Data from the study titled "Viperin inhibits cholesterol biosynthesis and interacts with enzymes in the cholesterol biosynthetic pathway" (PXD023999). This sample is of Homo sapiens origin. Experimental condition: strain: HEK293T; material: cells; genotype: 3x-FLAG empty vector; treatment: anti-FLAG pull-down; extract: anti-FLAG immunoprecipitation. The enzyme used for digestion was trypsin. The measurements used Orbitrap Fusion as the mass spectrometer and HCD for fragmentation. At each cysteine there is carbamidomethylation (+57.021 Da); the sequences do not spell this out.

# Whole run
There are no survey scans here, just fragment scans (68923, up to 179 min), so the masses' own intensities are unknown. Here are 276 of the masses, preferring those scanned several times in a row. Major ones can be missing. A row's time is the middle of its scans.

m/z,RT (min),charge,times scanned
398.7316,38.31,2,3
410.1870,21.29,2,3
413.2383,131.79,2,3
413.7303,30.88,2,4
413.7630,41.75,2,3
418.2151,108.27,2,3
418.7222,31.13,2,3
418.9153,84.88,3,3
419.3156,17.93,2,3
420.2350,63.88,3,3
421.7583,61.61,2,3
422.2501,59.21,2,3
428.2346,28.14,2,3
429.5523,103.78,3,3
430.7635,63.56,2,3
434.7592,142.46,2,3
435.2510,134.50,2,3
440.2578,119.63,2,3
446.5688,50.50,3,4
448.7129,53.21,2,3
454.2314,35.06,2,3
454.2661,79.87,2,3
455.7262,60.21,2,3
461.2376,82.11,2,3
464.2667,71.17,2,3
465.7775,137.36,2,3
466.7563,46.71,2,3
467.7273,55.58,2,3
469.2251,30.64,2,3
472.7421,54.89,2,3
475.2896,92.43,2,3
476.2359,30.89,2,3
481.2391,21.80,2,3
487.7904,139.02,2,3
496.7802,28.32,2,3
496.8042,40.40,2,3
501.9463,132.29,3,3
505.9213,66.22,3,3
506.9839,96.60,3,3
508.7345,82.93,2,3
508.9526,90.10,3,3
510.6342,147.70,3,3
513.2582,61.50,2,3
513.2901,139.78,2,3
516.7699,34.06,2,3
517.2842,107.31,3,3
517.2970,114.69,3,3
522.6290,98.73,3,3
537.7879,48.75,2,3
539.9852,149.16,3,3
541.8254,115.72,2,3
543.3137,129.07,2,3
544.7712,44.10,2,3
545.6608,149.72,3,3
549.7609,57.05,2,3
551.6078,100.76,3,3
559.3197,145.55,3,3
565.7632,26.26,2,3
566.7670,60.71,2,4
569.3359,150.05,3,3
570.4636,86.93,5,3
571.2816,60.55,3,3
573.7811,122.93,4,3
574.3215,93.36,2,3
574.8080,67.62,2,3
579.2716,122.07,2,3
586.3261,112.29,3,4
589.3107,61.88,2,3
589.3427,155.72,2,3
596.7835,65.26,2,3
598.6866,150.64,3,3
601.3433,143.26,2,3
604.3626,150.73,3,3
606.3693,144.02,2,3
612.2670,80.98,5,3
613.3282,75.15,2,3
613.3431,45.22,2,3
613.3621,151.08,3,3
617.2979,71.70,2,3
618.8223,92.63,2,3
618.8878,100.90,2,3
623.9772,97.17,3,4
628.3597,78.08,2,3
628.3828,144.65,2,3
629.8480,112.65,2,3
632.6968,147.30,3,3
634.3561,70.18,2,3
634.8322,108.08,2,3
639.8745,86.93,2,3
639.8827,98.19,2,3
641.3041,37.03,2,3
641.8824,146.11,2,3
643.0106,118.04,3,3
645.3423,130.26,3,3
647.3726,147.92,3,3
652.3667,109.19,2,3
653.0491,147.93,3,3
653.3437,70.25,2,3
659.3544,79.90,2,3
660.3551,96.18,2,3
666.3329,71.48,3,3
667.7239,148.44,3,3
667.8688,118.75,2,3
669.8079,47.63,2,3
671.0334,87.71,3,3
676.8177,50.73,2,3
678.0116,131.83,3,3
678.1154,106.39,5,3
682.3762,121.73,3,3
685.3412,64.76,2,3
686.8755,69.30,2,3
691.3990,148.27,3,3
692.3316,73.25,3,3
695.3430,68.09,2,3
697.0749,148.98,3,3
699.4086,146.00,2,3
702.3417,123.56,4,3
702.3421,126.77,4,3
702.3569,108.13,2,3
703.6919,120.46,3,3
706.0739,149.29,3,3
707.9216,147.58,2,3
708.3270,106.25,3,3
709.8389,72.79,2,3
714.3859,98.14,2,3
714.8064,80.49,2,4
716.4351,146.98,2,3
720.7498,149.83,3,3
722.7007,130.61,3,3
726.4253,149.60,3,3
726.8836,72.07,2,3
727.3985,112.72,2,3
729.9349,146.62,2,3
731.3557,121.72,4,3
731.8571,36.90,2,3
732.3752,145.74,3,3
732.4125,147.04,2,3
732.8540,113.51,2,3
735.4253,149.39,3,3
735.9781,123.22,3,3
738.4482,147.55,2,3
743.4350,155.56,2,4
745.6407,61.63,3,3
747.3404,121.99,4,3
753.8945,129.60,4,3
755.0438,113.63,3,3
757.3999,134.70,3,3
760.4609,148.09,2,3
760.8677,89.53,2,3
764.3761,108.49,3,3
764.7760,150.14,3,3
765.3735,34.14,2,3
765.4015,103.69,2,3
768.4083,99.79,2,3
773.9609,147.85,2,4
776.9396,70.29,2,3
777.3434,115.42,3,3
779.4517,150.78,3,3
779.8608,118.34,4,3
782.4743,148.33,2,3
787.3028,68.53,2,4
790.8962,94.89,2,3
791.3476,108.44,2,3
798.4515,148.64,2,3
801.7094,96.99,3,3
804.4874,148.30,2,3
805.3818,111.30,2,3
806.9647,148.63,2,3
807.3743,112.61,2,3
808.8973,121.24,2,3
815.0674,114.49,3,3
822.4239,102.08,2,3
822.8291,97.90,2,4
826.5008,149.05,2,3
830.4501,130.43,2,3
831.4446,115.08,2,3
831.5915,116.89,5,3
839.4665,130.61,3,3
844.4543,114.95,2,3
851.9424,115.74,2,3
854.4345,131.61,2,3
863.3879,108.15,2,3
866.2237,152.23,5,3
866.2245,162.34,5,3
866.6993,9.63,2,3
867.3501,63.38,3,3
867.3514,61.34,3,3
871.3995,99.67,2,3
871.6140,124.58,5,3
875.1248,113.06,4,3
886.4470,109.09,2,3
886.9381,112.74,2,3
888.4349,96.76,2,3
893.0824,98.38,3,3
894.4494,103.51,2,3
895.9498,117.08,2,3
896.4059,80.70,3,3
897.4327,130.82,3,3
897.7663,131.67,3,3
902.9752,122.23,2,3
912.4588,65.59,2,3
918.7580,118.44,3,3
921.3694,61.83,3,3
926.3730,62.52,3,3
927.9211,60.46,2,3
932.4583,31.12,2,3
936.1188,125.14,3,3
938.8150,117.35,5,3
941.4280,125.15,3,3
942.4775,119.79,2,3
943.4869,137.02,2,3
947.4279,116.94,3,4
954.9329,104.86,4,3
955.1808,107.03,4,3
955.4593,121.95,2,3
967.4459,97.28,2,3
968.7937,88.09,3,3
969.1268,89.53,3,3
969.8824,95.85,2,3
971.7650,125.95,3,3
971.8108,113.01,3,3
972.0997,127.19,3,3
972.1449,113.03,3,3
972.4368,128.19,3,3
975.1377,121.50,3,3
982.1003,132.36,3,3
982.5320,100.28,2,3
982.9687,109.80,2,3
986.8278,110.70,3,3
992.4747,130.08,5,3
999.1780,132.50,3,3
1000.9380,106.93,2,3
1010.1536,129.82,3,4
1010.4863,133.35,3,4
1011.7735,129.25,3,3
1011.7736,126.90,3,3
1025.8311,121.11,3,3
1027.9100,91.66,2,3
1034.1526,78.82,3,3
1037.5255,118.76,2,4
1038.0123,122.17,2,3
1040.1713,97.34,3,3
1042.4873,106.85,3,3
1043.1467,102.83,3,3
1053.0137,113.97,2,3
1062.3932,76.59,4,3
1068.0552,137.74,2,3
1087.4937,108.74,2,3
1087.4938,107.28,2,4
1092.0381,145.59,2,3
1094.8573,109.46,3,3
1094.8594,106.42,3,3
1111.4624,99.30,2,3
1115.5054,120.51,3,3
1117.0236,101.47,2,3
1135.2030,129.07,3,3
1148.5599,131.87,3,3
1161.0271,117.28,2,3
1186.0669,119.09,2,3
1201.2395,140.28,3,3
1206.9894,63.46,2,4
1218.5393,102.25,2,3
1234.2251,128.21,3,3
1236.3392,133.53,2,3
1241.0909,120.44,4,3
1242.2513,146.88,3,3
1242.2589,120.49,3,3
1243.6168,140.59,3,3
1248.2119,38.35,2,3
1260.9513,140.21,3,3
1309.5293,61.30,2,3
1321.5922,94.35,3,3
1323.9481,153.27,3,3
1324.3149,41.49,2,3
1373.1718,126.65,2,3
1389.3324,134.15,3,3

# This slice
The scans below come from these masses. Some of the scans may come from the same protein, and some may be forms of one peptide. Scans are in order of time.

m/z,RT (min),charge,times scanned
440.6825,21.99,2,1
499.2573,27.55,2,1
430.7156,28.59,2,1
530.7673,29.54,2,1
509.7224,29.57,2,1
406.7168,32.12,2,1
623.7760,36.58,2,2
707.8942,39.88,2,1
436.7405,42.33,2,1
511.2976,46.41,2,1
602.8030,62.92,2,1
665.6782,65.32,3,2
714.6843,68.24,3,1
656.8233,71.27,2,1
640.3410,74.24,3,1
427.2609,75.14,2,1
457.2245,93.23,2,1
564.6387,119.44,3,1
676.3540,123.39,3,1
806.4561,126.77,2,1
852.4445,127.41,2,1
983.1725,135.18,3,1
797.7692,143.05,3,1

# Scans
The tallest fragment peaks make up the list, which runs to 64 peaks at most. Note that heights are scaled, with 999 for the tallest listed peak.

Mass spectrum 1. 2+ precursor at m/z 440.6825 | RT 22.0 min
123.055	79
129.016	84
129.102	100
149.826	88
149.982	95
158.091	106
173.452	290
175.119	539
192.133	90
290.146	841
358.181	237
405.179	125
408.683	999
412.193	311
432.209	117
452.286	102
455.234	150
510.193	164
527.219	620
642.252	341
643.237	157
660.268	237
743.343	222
ID: RGM[Oxidation]DDDR
P(correct): 95%
From: Eukaryotic translation initiation factor 3 subunit A (EIF3A, Q14152)
Fragment annotation: 158.091 [y1-NH3], 175.119 [y1], 290.146 [y2], 405.179 [y3], 408.683 [precursor-CH4SO^2+], 412.193 [b4-CH4SO], 527.219 [b5-CH4SO], 642.252 [b6-CH4SO]

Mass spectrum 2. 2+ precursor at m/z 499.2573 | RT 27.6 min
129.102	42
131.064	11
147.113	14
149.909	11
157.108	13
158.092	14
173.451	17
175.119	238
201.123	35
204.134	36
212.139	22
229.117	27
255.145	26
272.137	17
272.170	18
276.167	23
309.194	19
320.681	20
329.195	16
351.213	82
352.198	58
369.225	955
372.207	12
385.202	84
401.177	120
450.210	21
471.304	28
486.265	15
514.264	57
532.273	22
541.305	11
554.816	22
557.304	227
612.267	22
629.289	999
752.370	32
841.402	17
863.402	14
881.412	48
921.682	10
ID: VEERDPPR
P(correct): 99%
From: Eukaryotic translation initiation factor 3 subunit A (EIF3A, Q14152)
Fragment annotation: 157.108 [y1-H2O], 158.092 [y1-NH3], 175.119 [y1], 201.123 [a2], 229.117 [b2], 255.145 [y2-NH3], 272.137 [internal-RD], 272.170 [y2], 320.681 [y5^2+], 351.213 [y3-H2O], 352.198 [y3-NH3], 369.225 [y3], 385.202 [y6^2+], 401.177 [internal-ERD], 486.265 [a4], 514.264 [b4], 612.267 [b5-NH3], 629.289 [b5], 752.370 [y6-NH3], 881.412 [y7-NH3]

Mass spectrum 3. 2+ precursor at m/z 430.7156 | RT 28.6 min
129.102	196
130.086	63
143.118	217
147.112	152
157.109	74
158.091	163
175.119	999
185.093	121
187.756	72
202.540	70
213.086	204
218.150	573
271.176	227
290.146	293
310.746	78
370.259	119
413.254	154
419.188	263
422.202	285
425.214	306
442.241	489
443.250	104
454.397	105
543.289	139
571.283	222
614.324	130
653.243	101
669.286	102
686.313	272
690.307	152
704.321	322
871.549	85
ID: RGLDEDR
P(correct): 98%
From: Eukaryotic translation initiation factor 3 subunit A (EIF3A, Q14152)
Fragment annotation: 157.109 [y1-H2O], 158.091 [y1-NH3], 175.119 [y1], 290.146 [y2], 419.188 [y3], 422.202 [precursor-NH3^2+], 425.214 [b4-NH3], 442.241 [b4], 543.289 [a5], 571.283 [b5], 669.286 [b6-NH3], 686.313 [b6], 704.321 [y6]

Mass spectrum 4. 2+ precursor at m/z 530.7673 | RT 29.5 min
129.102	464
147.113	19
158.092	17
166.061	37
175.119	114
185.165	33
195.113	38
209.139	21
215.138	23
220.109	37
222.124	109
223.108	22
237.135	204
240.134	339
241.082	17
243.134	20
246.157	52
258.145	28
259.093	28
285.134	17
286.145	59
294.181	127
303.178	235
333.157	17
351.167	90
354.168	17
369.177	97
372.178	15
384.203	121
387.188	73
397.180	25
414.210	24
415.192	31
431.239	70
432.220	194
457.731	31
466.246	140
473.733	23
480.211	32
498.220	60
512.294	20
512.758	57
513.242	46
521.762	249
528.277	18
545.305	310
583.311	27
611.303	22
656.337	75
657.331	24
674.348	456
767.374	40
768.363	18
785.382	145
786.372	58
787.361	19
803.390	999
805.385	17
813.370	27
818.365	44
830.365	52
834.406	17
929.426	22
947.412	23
ID: EKEELEQR
P(correct): 99%
From: Eukaryotic translation initiation factor 3 subunit A (EIF3A, Q14152)
Fragment annotation: 158.092 [y1-NH3], 175.119 [y1], 215.138 [internal-EL-CO], 240.134 [b2-H2O], 241.082 [internal-EE-H2O], 243.134 [internal-EL], 258.145 [b2], 259.093 [internal-EE], 303.178 [y2], 354.168 [internal-EEL-H2O], 369.177 [b3-H2O], 372.178 [internal-EEL], 387.188 [b3], 414.210 [y3-H2O], 415.192 [y3-NH3], 432.220 [y3], 457.731 [y7-NH3^2+], 466.246 [y7^2+], 498.220 [b4-H2O], 521.762 [precursor-H2O^2+], 528.277 [y4-NH3], 545.305 [y4], 611.303 [b5-H2O], 656.337 [y5-H2O], 674.348 [y5], 785.382 [y6-H2O], 803.390 [y6]

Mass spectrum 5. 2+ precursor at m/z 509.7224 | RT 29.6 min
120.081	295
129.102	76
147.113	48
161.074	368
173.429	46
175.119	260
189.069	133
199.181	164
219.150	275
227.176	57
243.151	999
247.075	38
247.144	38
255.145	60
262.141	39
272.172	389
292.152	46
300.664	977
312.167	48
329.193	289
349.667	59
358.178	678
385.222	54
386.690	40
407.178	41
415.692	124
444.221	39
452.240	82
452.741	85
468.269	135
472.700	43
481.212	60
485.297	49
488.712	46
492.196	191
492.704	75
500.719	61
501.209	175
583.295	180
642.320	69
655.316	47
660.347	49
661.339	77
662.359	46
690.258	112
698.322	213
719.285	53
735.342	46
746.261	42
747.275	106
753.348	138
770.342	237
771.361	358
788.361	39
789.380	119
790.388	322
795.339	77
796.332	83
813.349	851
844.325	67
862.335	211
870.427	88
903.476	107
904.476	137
ID: GMDDDRGPR
P(correct): 99%
From: Eukaryotic translation initiation factor 3 subunit A (EIF3A, Q14152)
Fragment annotation: 161.074 [a2], 175.119 [y1], 189.069 [b2], 243.151 [y4^2+], 247.075 [internal-MD], 255.145 [y2-NH3], 272.172 [y2], 292.152 [y5-NH3^2+], 300.664 [y5^2+], 312.167 [y3-NH3], 329.193 [y3], 349.667 [y6-NH3^2+], 358.178 [y6^2+], 407.178 [y7-NH3^2+], 415.692 [y7^2+], 468.269 [y4-NH3], 472.700 [y8-NH3^2+], 481.212 [y8^2+], 485.297 [y4], 500.719 [precursor-H2O^2+], 501.209 [precursor-NH3^2+], 583.295 [y5-NH3], 690.258 [b6], 698.322 [y6-NH3], 747.275 [b7], 813.349 [y7-NH3], 844.325 [b8]
Apparently also in the isolation window: FVEEQHTK (2+, m/z 509.25): 147.113 [y1], 247.144 [b2], 385.222 [y3], 642.320 [y5], 770.342 [b6], 771.361 [y6], 870.427 [y7]

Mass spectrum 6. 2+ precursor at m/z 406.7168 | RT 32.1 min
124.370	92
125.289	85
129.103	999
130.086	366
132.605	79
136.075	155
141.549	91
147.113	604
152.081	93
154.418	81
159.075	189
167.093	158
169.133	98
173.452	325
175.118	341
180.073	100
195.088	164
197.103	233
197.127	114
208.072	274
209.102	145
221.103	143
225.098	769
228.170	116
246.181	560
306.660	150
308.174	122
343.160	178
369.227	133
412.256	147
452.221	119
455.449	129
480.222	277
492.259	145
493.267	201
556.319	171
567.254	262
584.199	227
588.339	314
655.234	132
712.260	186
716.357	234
ID: SHGGIDVK
P(correct): 95%
From: Putative phospholipase B-like 2 (PLBD2, Q8NHP8)
Fragment annotation: 129.103 [y1-H2O], 130.086 [y1-NH3], 147.113 [y1], 197.103 [a2], 225.098 [b2], 228.170 [y2-H2O], 246.181 [y2], 343.160 [internal-GGID], 452.221 [b5], 567.254 [b6], 588.339 [y6]

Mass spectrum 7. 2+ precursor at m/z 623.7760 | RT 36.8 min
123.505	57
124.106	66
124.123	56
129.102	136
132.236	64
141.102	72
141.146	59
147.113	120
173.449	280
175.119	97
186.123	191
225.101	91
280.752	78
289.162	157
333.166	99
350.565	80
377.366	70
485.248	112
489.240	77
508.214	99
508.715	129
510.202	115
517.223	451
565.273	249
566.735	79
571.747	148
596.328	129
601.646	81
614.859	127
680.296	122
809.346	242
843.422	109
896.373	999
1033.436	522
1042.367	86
ID: NVHSEDFENR
P(correct): 99%
From: Activity-dependent neuroprotector homeobox protein (ADNP, Q9H2P0)
Fragment annotation: 175.119 [y1], 186.123 [a2], 289.162 [y2], 333.166 [b3-H2O], 508.214 [y8-H2O^2+], 508.715 [y8-NH3^2+], 517.223 [y8^2+], 565.273 [y4], 680.296 [y5], 809.346 [y6], 896.373 [y7], 1033.436 [y8]

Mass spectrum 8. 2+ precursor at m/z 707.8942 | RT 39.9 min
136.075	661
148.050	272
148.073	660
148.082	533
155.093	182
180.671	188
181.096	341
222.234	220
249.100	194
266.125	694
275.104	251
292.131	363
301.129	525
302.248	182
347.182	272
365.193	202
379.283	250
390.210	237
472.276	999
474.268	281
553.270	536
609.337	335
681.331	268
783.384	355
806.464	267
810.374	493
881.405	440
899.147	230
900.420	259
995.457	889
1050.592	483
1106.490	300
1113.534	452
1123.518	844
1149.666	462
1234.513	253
ID: HQVIQTVHPVEK
P(correct): 90%
From: Activity-dependent neuroprotector homeobox protein (ADNP, Q9H2P0)
Fragment annotation: 249.100 [b2-NH3], 266.125 [b2], 347.182 [b3-H2O], 365.193 [b3], 472.276 [y4], 609.337 [y5], 1050.592 [y9], 1149.666 [y10]

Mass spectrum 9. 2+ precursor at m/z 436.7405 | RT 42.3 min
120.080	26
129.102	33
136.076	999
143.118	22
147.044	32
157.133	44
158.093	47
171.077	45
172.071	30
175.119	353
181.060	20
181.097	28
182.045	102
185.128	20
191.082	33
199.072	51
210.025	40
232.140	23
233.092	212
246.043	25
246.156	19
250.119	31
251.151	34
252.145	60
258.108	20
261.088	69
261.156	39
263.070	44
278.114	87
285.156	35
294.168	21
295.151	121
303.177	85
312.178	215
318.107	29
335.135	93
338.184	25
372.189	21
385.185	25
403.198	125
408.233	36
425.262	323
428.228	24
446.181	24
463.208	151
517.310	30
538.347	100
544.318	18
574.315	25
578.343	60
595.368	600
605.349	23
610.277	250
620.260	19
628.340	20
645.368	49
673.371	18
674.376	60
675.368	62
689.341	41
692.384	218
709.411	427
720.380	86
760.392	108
ID: YNGLIHR
P(correct): 99%
From: Large ribosomal subunit protein eL28 (RPL28, P46779)
Fragment annotation: 136.076 [imm Y], 158.093 [y1-NH3], 172.071 [internal-NG], 175.119 [y1], 250.119 [a2], 251.151 [internal-IH], 261.088 [b2-NH3], 278.114 [b2], 285.156 [internal-NGL], 294.168 [y2-H2O], 295.151 [y2-NH3], 312.178 [y2], 318.107 [b3-NH3], 335.135 [b3], 408.233 [y3-NH3], 425.262 [y3], 428.228 [precursor-NH3^2+], 538.347 [y4], 578.343 [y5-NH3], 595.368 [y5], 692.384 [y6-NH3], 709.411 [y6]

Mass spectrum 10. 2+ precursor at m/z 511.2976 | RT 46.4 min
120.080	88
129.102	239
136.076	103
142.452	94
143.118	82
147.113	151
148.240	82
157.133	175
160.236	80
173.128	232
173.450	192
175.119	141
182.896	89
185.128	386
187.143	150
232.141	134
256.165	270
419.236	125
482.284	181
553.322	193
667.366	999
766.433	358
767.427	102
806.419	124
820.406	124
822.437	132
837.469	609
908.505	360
ID: IAAVNALHGR
P(correct): 99%
From: RNA-binding protein 39 (RBM39, Q14498)
Fragment annotation: 157.133 [a2], 175.119 [y1], 185.128 [b2], 232.141 [y2], 256.165 [b3], 419.236 [y8^2+], 482.284 [y4], 553.322 [y5], 667.366 [y6], 766.433 [y7], 837.469 [y8], 908.505 [y9]

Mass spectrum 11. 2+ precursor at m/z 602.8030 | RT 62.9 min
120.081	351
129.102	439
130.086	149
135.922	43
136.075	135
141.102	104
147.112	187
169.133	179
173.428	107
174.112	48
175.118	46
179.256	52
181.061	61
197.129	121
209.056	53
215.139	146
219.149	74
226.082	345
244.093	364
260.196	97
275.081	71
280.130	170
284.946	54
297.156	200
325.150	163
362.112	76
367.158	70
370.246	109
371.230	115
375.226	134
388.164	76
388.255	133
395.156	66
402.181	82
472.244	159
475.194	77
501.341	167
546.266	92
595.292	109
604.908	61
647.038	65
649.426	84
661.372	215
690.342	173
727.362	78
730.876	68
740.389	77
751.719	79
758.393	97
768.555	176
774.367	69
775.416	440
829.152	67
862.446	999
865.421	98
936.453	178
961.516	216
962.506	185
ID: ENVSNCIQLK
P(correct): 99%
From: Malignant T-cell-amplified sequence 1 (MCTS1, Q9ULC4)
Fragment annotation: 129.102 [y1-H2O], 130.086 [y1-NH3], 147.112 [y1], 226.082 [b2-H2O], 244.093 [b2], 260.196 [y2], 275.081 [internal-NC], 325.150 [b3-H2O], 362.112 [internal-SNC], 370.246 [y3-H2O], 371.230 [y3-NH3], 388.164 [internal-NCI], 388.255 [y3], 402.181 [internal-CIQ], 475.194 [internal-SNCI], 501.341 [y4], 661.372 [y5], 758.393 [y6-NH3], 775.416 [y6], 862.446 [y7], 961.516 [y8]

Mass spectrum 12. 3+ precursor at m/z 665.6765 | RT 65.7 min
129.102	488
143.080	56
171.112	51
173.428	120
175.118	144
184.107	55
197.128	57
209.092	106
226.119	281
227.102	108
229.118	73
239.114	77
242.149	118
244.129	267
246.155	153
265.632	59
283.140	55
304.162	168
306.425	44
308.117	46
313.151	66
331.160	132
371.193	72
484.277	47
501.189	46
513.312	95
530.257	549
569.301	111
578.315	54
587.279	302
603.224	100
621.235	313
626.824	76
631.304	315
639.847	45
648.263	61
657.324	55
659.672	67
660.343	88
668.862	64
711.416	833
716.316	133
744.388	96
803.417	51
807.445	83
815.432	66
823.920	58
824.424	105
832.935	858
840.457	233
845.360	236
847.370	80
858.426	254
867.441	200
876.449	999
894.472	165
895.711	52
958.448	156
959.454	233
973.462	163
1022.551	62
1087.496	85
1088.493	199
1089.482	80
ID: DKSPVREPIDNLTPEER
P(correct): 99%
From: RNA-binding protein 39 (RBM39, Q14498)
Fragment annotation: 175.118 [y1], 197.128 [internal-PV], 226.119 [b2-H2O], 227.102 [b2-NH3], 229.118 [internal-ID], 244.129 [b2], 265.632 [y4^2+], 304.162 [y2], 313.151 [b3-H2O], 331.160 [b3], 530.257 [y4], 569.301 [b10^2+], 631.304 [y5], 659.672 [precursor-H2O^3+], 744.388 [y6], 823.920 [y14-H2O^2+], 824.424 [y14-NH3^2+], 832.935 [y14^2+], 858.426 [y7], 867.441 [y15-H2O^2+], 876.449 [y15^2+], 973.462 [y8], 1022.551 [b9]
Apparently also in the isolation window: AAVELEEPEDAR (2+, m/z 664.82): 143.080 [b2], 242.149 [b3], 246.155 [y2], 371.193 [b4], 484.277 [b5], 587.279 [y5], 716.316 [y6], 845.360 [y7], 958.448 [y8], 1087.496 [y9]

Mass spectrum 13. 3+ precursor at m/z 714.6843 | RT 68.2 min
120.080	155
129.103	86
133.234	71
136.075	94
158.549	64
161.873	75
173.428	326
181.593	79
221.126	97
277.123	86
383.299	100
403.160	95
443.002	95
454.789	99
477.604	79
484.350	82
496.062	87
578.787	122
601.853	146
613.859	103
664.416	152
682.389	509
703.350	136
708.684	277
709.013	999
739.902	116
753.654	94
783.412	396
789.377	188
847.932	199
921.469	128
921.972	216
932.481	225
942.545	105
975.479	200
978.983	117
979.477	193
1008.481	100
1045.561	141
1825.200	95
ID: QGDFESDHSGYVRPVPVPR
P(correct): 90%
From: Structural maintenance of chromosomes flexible hinge domain-containing protein 1 (SMCHD1, A6NHR9)
Fragment annotation: 120.080 [imm F], 136.075 [imm Y], 613.859 [y11^2+], 664.416 [y6], 682.389 [y12^2+], 708.684 [precursor-H2O^3+], 709.013 [precursor-NH3^3+], 739.902 [y13^2+], 783.412 [y14^2+], 847.932 [y15^2+], 921.469 [y16^2+], 921.972 [y16^2+ isotope], 975.479 [b18-H2O^2+], 978.983 [y17^2+], 979.477 [y17^2+ isotope]

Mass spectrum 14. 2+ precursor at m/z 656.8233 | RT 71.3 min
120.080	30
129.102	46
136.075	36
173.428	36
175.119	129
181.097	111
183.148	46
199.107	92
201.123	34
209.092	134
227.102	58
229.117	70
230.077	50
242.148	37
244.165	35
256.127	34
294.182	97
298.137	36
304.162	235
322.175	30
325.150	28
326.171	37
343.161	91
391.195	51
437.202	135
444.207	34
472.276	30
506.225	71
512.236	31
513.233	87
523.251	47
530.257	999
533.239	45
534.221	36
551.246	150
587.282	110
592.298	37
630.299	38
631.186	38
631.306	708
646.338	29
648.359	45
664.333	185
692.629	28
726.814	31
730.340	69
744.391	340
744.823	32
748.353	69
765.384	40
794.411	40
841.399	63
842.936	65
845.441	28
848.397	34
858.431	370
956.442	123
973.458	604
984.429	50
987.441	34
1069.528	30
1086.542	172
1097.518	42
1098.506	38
Against scan 12, the neutral mass is about 682.38 Da lighter. Shared peaks include scan 12's y1, y2, y4, y5, y6, y7 and y8.
ID: EPIDNLTPEER
P(correct): 99%
From: RNA-binding protein 39 (RBM39, Q14498)
Fragment annotation: 175.119 [y1], 199.107 [a2], 201.123 [internal-ID-CO], 209.092 [b2-H2O], 227.102 [b2], 229.117 [internal-ID], 230.077 [internal-DN], 304.162 [y2], 322.175 [b3-H2O], 326.171 [internal-PID], 343.161 [internal-IDN], 437.202 [b4-H2O], 444.207 [internal-DNLT], 513.233 [y4-NH3], 530.257 [y4], 551.246 [b5-H2O], 592.298 [y10^2+], 631.306 [y5], 664.333 [b6-H2O], 744.391 [y6], 765.384 [b7-H2O], 841.399 [y7-NH3], 858.431 [y7], 973.458 [y8], 1086.542 [y9]

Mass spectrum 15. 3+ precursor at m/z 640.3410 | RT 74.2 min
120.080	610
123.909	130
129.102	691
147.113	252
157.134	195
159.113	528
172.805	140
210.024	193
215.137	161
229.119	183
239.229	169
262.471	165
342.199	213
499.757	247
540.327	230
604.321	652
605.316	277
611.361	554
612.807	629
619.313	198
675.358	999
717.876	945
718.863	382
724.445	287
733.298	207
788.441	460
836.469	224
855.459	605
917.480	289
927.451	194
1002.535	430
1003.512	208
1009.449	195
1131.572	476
ID: KALEQLN[Deamidated]GFELAGRPM[Oxidation]K
P(correct): 65%
Alternatives: KALEQ[Deamidated]LNGFELAGRPM[Oxidation]K (prob. 5%)
Too few site-determining ions to place the modification firmly.
From: RNA-binding protein 39 (RBM39, Q14498), if the peptide is right
Fragment annotation for the leading candidate: 120.080 [imm F], 129.102 [y1-H2O], 147.113 [y1], 540.327 [y5-CH4SO], 604.321 [y5], 611.361 [y6-CH4SO], 675.358 [y6], 724.445 [y7-CH4SO], 788.441 [y7], 855.459 [b8], 917.480 [y8], 1002.535 [b9], 1131.572 [b10]

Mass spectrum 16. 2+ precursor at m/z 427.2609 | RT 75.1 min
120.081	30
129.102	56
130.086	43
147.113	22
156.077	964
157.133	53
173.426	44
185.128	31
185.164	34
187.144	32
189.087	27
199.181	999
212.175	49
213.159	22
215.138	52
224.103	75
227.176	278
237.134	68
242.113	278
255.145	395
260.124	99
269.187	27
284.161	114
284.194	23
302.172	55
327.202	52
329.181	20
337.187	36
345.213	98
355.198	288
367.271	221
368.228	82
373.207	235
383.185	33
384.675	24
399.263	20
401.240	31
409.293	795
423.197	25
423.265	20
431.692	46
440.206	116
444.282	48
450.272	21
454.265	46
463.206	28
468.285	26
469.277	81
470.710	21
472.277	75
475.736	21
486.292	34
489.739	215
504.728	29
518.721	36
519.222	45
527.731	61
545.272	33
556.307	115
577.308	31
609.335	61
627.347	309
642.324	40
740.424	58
ID: LIGTPPQK
P(correct): 98%
From: Beta-secretase 2 (BACE2, Q9Y5Z0)
Fragment annotation: 129.102 [y1-H2O], 130.086 [y1-NH3], 147.113 [y1], 199.181 [a2], 227.176 [b2], 284.194 [b3], 355.198 [y3-NH3], 469.277 [y4], 609.335 [y6-H2O], 627.347 [y6], 740.424 [y7]

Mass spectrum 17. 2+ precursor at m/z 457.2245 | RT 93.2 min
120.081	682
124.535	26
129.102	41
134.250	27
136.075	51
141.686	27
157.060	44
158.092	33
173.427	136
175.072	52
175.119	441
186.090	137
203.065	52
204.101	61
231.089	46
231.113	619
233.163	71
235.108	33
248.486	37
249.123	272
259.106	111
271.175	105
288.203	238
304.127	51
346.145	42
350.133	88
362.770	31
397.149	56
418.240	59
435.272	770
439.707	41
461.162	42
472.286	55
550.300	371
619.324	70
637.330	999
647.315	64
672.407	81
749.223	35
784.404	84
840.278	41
ID: EFSDFIR
P(correct): 99%
From: Structural maintenance of chromosomes flexible hinge domain-containing protein 1 (SMCHD1, A6NHR9)
Fragment annotation: 120.081 [imm F], 158.092 [y1-NH3], 175.072 [internal-SD-CO], 175.119 [y1], 203.065 [internal-SD], 235.108 [internal-FS], 249.123 [a2], 259.106 [b2-H2O], 271.175 [y2-NH3], 288.203 [y2], 350.133 [internal-FSD], 418.240 [y3-NH3], 435.272 [y3], 461.162 [b4-H2O], 550.300 [y4], 619.324 [y5-H2O], 637.330 [y5], 784.404 [y6]

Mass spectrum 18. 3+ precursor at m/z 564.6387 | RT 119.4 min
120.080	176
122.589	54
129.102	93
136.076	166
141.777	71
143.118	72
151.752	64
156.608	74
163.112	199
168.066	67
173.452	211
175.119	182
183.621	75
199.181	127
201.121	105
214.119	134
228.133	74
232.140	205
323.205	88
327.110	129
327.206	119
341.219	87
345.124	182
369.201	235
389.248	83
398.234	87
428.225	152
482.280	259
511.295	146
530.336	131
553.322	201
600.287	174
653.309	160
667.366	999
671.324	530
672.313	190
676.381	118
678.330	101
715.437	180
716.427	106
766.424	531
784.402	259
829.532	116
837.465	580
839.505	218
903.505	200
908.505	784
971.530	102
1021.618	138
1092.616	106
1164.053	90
Against scan 10, this peptide measures about 670.31 Da heavier. The peaks in common include scan 10's y1, y2, y4, y5, y6, y7, y8 and y9.
ID: CPSIAAAIAAVNALHGR
P(correct): 98%
From: RNA-binding protein 39 (RBM39, Q14498)
Fragment annotation: 175.119 [y1], 201.121 [internal-SI], 214.119 [internal-VN], 232.140 [y2], 327.110 [b3-H2O], 327.206 [internal-IAAA], 345.124 [b3], 369.201 [y3], 482.280 [y4], 511.295 [y10^2+], 553.322 [y5], 600.287 [b6], 653.309 [b7-H2O], 667.366 [y6], 671.324 [b7], 766.424 [y7], 784.402 [b8], 837.465 [y8], 908.505 [y9], 1092.616 [y11]

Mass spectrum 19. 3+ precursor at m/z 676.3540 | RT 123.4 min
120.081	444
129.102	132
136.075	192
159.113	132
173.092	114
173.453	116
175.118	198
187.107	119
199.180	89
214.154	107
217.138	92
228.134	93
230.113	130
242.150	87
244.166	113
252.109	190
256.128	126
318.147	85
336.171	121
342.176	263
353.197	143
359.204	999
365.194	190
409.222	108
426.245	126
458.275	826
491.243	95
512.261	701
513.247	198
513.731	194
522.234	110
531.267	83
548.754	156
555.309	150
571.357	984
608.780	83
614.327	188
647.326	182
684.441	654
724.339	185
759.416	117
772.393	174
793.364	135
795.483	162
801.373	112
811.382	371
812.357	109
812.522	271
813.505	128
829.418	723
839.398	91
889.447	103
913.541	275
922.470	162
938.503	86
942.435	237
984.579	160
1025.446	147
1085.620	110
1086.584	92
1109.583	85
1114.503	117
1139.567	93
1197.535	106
ID: HNLFPDSMTATQLLVPSR
P(correct): 99%
From: RNA-binding protein 39 (RBM39, Q14498)
Fragment annotation: 120.081 [imm F], 173.092 [internal-TA], 175.118 [y1], 214.154 [internal-QL-CO], 228.134 [internal-NL], 230.113 [internal-TQ], 242.150 [internal-QL], 252.109 [b2], 342.176 [y3-NH3], 359.204 [y3], 365.194 [b3], 458.275 [y4], 512.261 [b4], 513.731 [b9-NH3^2+], 522.234 [b9^2+], 548.754 [b10-H2O^2+], 571.357 [y5], 684.441 [y6], 724.339 [b6], 793.364 [b7-H2O], 795.483 [y7-NH3], 811.382 [b7], 913.541 [y8], 984.579 [y9], 1025.446 [b9-H2O], 1085.620 [y10], 1114.503 [b10], 1197.535 [b11-H2O]

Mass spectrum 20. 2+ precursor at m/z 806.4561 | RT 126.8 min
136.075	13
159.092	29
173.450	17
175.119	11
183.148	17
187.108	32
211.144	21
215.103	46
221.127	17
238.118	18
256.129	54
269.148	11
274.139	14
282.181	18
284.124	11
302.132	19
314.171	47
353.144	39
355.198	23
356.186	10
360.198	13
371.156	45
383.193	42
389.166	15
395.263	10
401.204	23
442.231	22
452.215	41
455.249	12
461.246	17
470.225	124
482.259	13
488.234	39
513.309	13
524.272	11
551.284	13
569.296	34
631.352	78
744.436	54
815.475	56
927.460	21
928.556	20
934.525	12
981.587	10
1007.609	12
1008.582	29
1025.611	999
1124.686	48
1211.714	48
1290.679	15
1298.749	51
ID: VDVSSVPLAIGLTGQR
P(correct): 99%
From: RNA-binding protein 39 (RBM39, Q14498)
Fragment annotation: 175.119 [y1], 183.148 [internal-PL-CO], 187.108 [a2], 211.144 [internal-PL], 215.103 [b2], 256.129 [internal-VSS-H2O], 274.139 [internal-VSS], 282.181 [internal-PLA], 284.124 [internal-DVS-H2O], 302.132 [internal-DVS], 314.171 [b3], 360.198 [y3], 383.193 [b4-H2O], 389.166 [internal-DVSS], 395.263 [internal-PLAI], 401.204 [b4], 461.246 [y4], 470.225 [b5-H2O], 488.234 [b5], 513.309 [y10^2+], 569.296 [b6-H2O], 631.352 [y6], 744.436 [y7], 815.475 [y8], 928.556 [y9], 1007.609 [y10-H2O], 1008.582 [y10-NH3], 1025.611 [y10], 1124.686 [y11], 1211.714 [y12], 1298.749 [y13]

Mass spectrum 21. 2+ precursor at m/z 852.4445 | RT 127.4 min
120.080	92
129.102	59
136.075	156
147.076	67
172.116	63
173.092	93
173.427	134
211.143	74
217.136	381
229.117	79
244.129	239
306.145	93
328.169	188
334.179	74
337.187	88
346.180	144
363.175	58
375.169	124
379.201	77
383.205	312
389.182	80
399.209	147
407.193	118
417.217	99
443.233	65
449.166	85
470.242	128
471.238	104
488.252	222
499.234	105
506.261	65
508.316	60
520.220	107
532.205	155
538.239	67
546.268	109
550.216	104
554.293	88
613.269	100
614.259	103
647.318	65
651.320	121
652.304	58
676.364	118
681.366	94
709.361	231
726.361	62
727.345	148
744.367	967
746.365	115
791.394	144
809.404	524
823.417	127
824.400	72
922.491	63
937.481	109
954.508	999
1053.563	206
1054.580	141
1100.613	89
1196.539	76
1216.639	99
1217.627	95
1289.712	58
ID: MITAAYVPLPTYHNL
P(correct): 99%
From: RNA-binding protein 39 (RBM39, Q14498)
Fragment annotation: 136.075 [imm Y], 173.092 [internal-TA], 211.143 [internal-PL], 217.136 [a2], 229.117 [y2-NH3], 244.129 [internal-TAA], 306.145 [internal-AAY], 328.169 [b3-H2O], 334.179 [internal-AYV], 346.180 [b3], 383.205 [y3], 399.209 [b4-H2O], 407.193 [internal-TAAY], 417.217 [b4], 470.242 [b5-H2O], 488.252 [b5], 499.234 [internal-PTYH], 546.268 [y4], 613.269 [internal-PTYHN], 647.318 [y5], 651.320 [b6], 726.361 [y6-H2O], 727.345 [y6-NH3], 744.367 [y6], 937.481 [y8-NH3], 954.508 [y8], 1053.563 [y9], 1216.639 [y10]

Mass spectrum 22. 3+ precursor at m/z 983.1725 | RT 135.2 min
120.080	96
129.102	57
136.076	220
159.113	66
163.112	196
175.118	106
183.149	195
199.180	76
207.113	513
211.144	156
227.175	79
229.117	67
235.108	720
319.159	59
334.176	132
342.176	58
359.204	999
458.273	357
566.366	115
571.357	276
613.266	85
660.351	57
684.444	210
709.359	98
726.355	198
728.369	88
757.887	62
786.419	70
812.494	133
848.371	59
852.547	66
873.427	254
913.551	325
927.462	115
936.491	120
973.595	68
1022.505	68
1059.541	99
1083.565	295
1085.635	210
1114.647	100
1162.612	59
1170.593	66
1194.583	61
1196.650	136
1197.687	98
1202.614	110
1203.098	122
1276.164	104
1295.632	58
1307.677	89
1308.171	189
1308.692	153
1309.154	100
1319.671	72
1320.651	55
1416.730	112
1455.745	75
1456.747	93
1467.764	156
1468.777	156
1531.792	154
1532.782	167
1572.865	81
Compared with scan 19, the neutral mass is about 920.46 Da heavier. Recurring here: scan 19's y1, y3, y4, y5, y6, y8 and y10.
ID: AYVPLPTYHNLFPDSM[Oxidation]TATQLLVPSR
P(correct): 98%
From: RNA-binding protein 39 (RBM39, Q14498)
Fragment annotation: 120.080 [imm F], 136.076 [imm Y], 175.118 [y1], 183.149 [internal-PL-CO], 199.180 [internal-LL-CO], 207.113 [a2], 211.144 [internal-PL], 227.175 [internal-LL], 235.108 [b2], 334.176 [b3], 342.176 [y3-NH3], 359.204 [y3], 458.273 [y4], 571.357 [y5], 660.351 [y12^2+], 684.444 [y6], 709.359 [y13-NH3^2+], 726.355 [internal-PTYHNL], 757.887 [y14-NH3^2+], 812.494 [y7], 913.551 [y8], 1085.635 [y10], 1202.614 [y21^2+], 1307.677 [y23^2+], 1308.171 [y23^2+ isotope], 1416.730 [b12], 1531.792 [y14], 1532.782 [y14 isotope]

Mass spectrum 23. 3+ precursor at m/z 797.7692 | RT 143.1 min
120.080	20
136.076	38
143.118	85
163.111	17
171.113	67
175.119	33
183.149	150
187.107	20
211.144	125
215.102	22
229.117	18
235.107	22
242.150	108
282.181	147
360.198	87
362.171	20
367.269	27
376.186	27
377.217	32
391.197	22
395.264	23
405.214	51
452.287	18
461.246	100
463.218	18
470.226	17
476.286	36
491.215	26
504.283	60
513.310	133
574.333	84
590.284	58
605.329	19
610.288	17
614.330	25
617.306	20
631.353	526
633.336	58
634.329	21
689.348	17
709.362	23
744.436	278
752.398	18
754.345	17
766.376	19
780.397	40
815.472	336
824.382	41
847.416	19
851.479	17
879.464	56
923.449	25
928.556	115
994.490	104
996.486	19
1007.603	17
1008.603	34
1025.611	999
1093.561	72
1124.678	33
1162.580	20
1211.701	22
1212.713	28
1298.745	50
Against scan 20, this peptide measures about 779.39 Da heavier. The peaks in common include that scan's y7, y8, y9, y10, y10^2+, y11, y12 and y13. Moved by the same mass: scan 20's b2 to 994.490 (b9 here), b3 to 1093.561 (b10 here).
ID: GIAYVEFVDVSSVPLAIGLTGQR
P(correct): 99%
From: RNA-binding protein 39 (RBM39, Q14498)
Fragment annotation: 120.080 [imm F], 136.076 [imm Y], 143.118 [a2], 171.113 [b2], 175.119 [y1], 183.149 [internal-PL-CO], 187.107 [internal-VS], 211.144 [internal-PL], 215.102 [internal-VD], 229.117 [internal-VE], 235.107 [internal-AY], 242.150 [b3], 282.181 [internal-PLA], 360.198 [y3], 362.171 [internal-FVD], 376.186 [internal-VEF], 377.217 [a4], 395.264 [internal-PLAI], 405.214 [b4], 452.287 [internal-PLAIG], 461.246 [y4], 463.218 [internal-AYVE], 476.286 [a5], 491.215 [internal-EFVD], 504.283 [b5], 513.310 [y10^2+], 574.333 [y5], 614.330 [y6-NH3], 631.353 [y6], 744.436 [y7], 752.398 [a7], 780.397 [b7], 815.472 [y8], 879.464 [b8], 928.556 [y9], 994.490 [b9], 1007.603 [y10-H2O], 1025.611 [y10], 1093.561 [b10], 1124.678 [y11], 1162.580 [b11-H2O], 1211.701 [y12], 1212.713 [y12 isotope], 1298.745 [y13]

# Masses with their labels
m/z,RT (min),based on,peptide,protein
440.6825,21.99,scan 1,RGM[Oxidation]DDDR,EIF3A
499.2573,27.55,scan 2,VEERDPPR,EIF3A
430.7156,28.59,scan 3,RGLDEDR,EIF3A
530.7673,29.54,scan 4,EKEELEQR,EIF3A
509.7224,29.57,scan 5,GMDDDRGPR,EIF3A
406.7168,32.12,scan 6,SHGGIDVK,PLBD2
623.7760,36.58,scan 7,NVHSEDFENR,ADNP
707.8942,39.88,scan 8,HQVIQTVHPVEK,ADNP
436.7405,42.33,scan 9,YNGLIHR,RPL28
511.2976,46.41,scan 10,IAAVNALHGR,RBM39
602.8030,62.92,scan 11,ENVSNCIQLK,MCTS1
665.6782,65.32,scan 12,DKSPVREPIDNLTPEER,RBM39
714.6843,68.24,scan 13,QGDFESDHSGYVRPVPVPR,SMCHD1
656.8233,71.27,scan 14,EPIDNLTPEER,RBM39
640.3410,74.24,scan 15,KALEQLN[Deamidated]GFELAGRPM[Oxidation]K (uncertain),"RBM39, if the peptide is right"
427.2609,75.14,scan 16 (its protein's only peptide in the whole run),LIGTPPQK,BACE2 (rests on one peptide)
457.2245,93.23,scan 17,EFSDFIR,SMCHD1
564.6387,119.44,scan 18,CPSIAAAIAAVNALHGR,RBM39
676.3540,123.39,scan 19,HNLFPDSMTATQLLVPSR,RBM39
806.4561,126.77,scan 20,VDVSSVPLAIGLTGQR,RBM39
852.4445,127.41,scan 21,MITAAYVPLPTYHNL,RBM39
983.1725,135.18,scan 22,AYVPLPTYHNLFPDSM[Oxidation]TATQLLVPSR,RBM39
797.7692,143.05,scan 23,GIAYVEFVDVSSVPLAIGLTGQR,RBM39

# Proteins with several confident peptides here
- Scans 1, 2, 3, 4 and 5: 5 peptides of Eukaryotic translation initiation factor 3 subunit A (EIF3A, Q14152). These scans cover residues 590-597, 960-969, 1020-1026 and 1321-1328 of its 1382 residues.
- Scans 7 and 8: 2 peptides of Activity-dependent neuroprotector homeobox protein (ADNP, Q9H2P0). These scans cover residues 95-104 and 647-658 of its 1102 residues.
- Scans 10, 12, 14, 18, 19, 20, 21, 22 and 23: 9 peptides of RNA-binding protein 39 (RBM39, Q14498). These scans cover residues 134-150, 195-217, 478-494 and 500-529 of its 530 residues. Scan 15 may belong here too.
- Scans 13 and 17: 2 peptides of Structural maintenance of chromosomes flexible hinge domain-containing protein 1 (SMCHD1, A6NHR9). These scans cover residues 208-226 and 1240-1246 of its 2005 residues.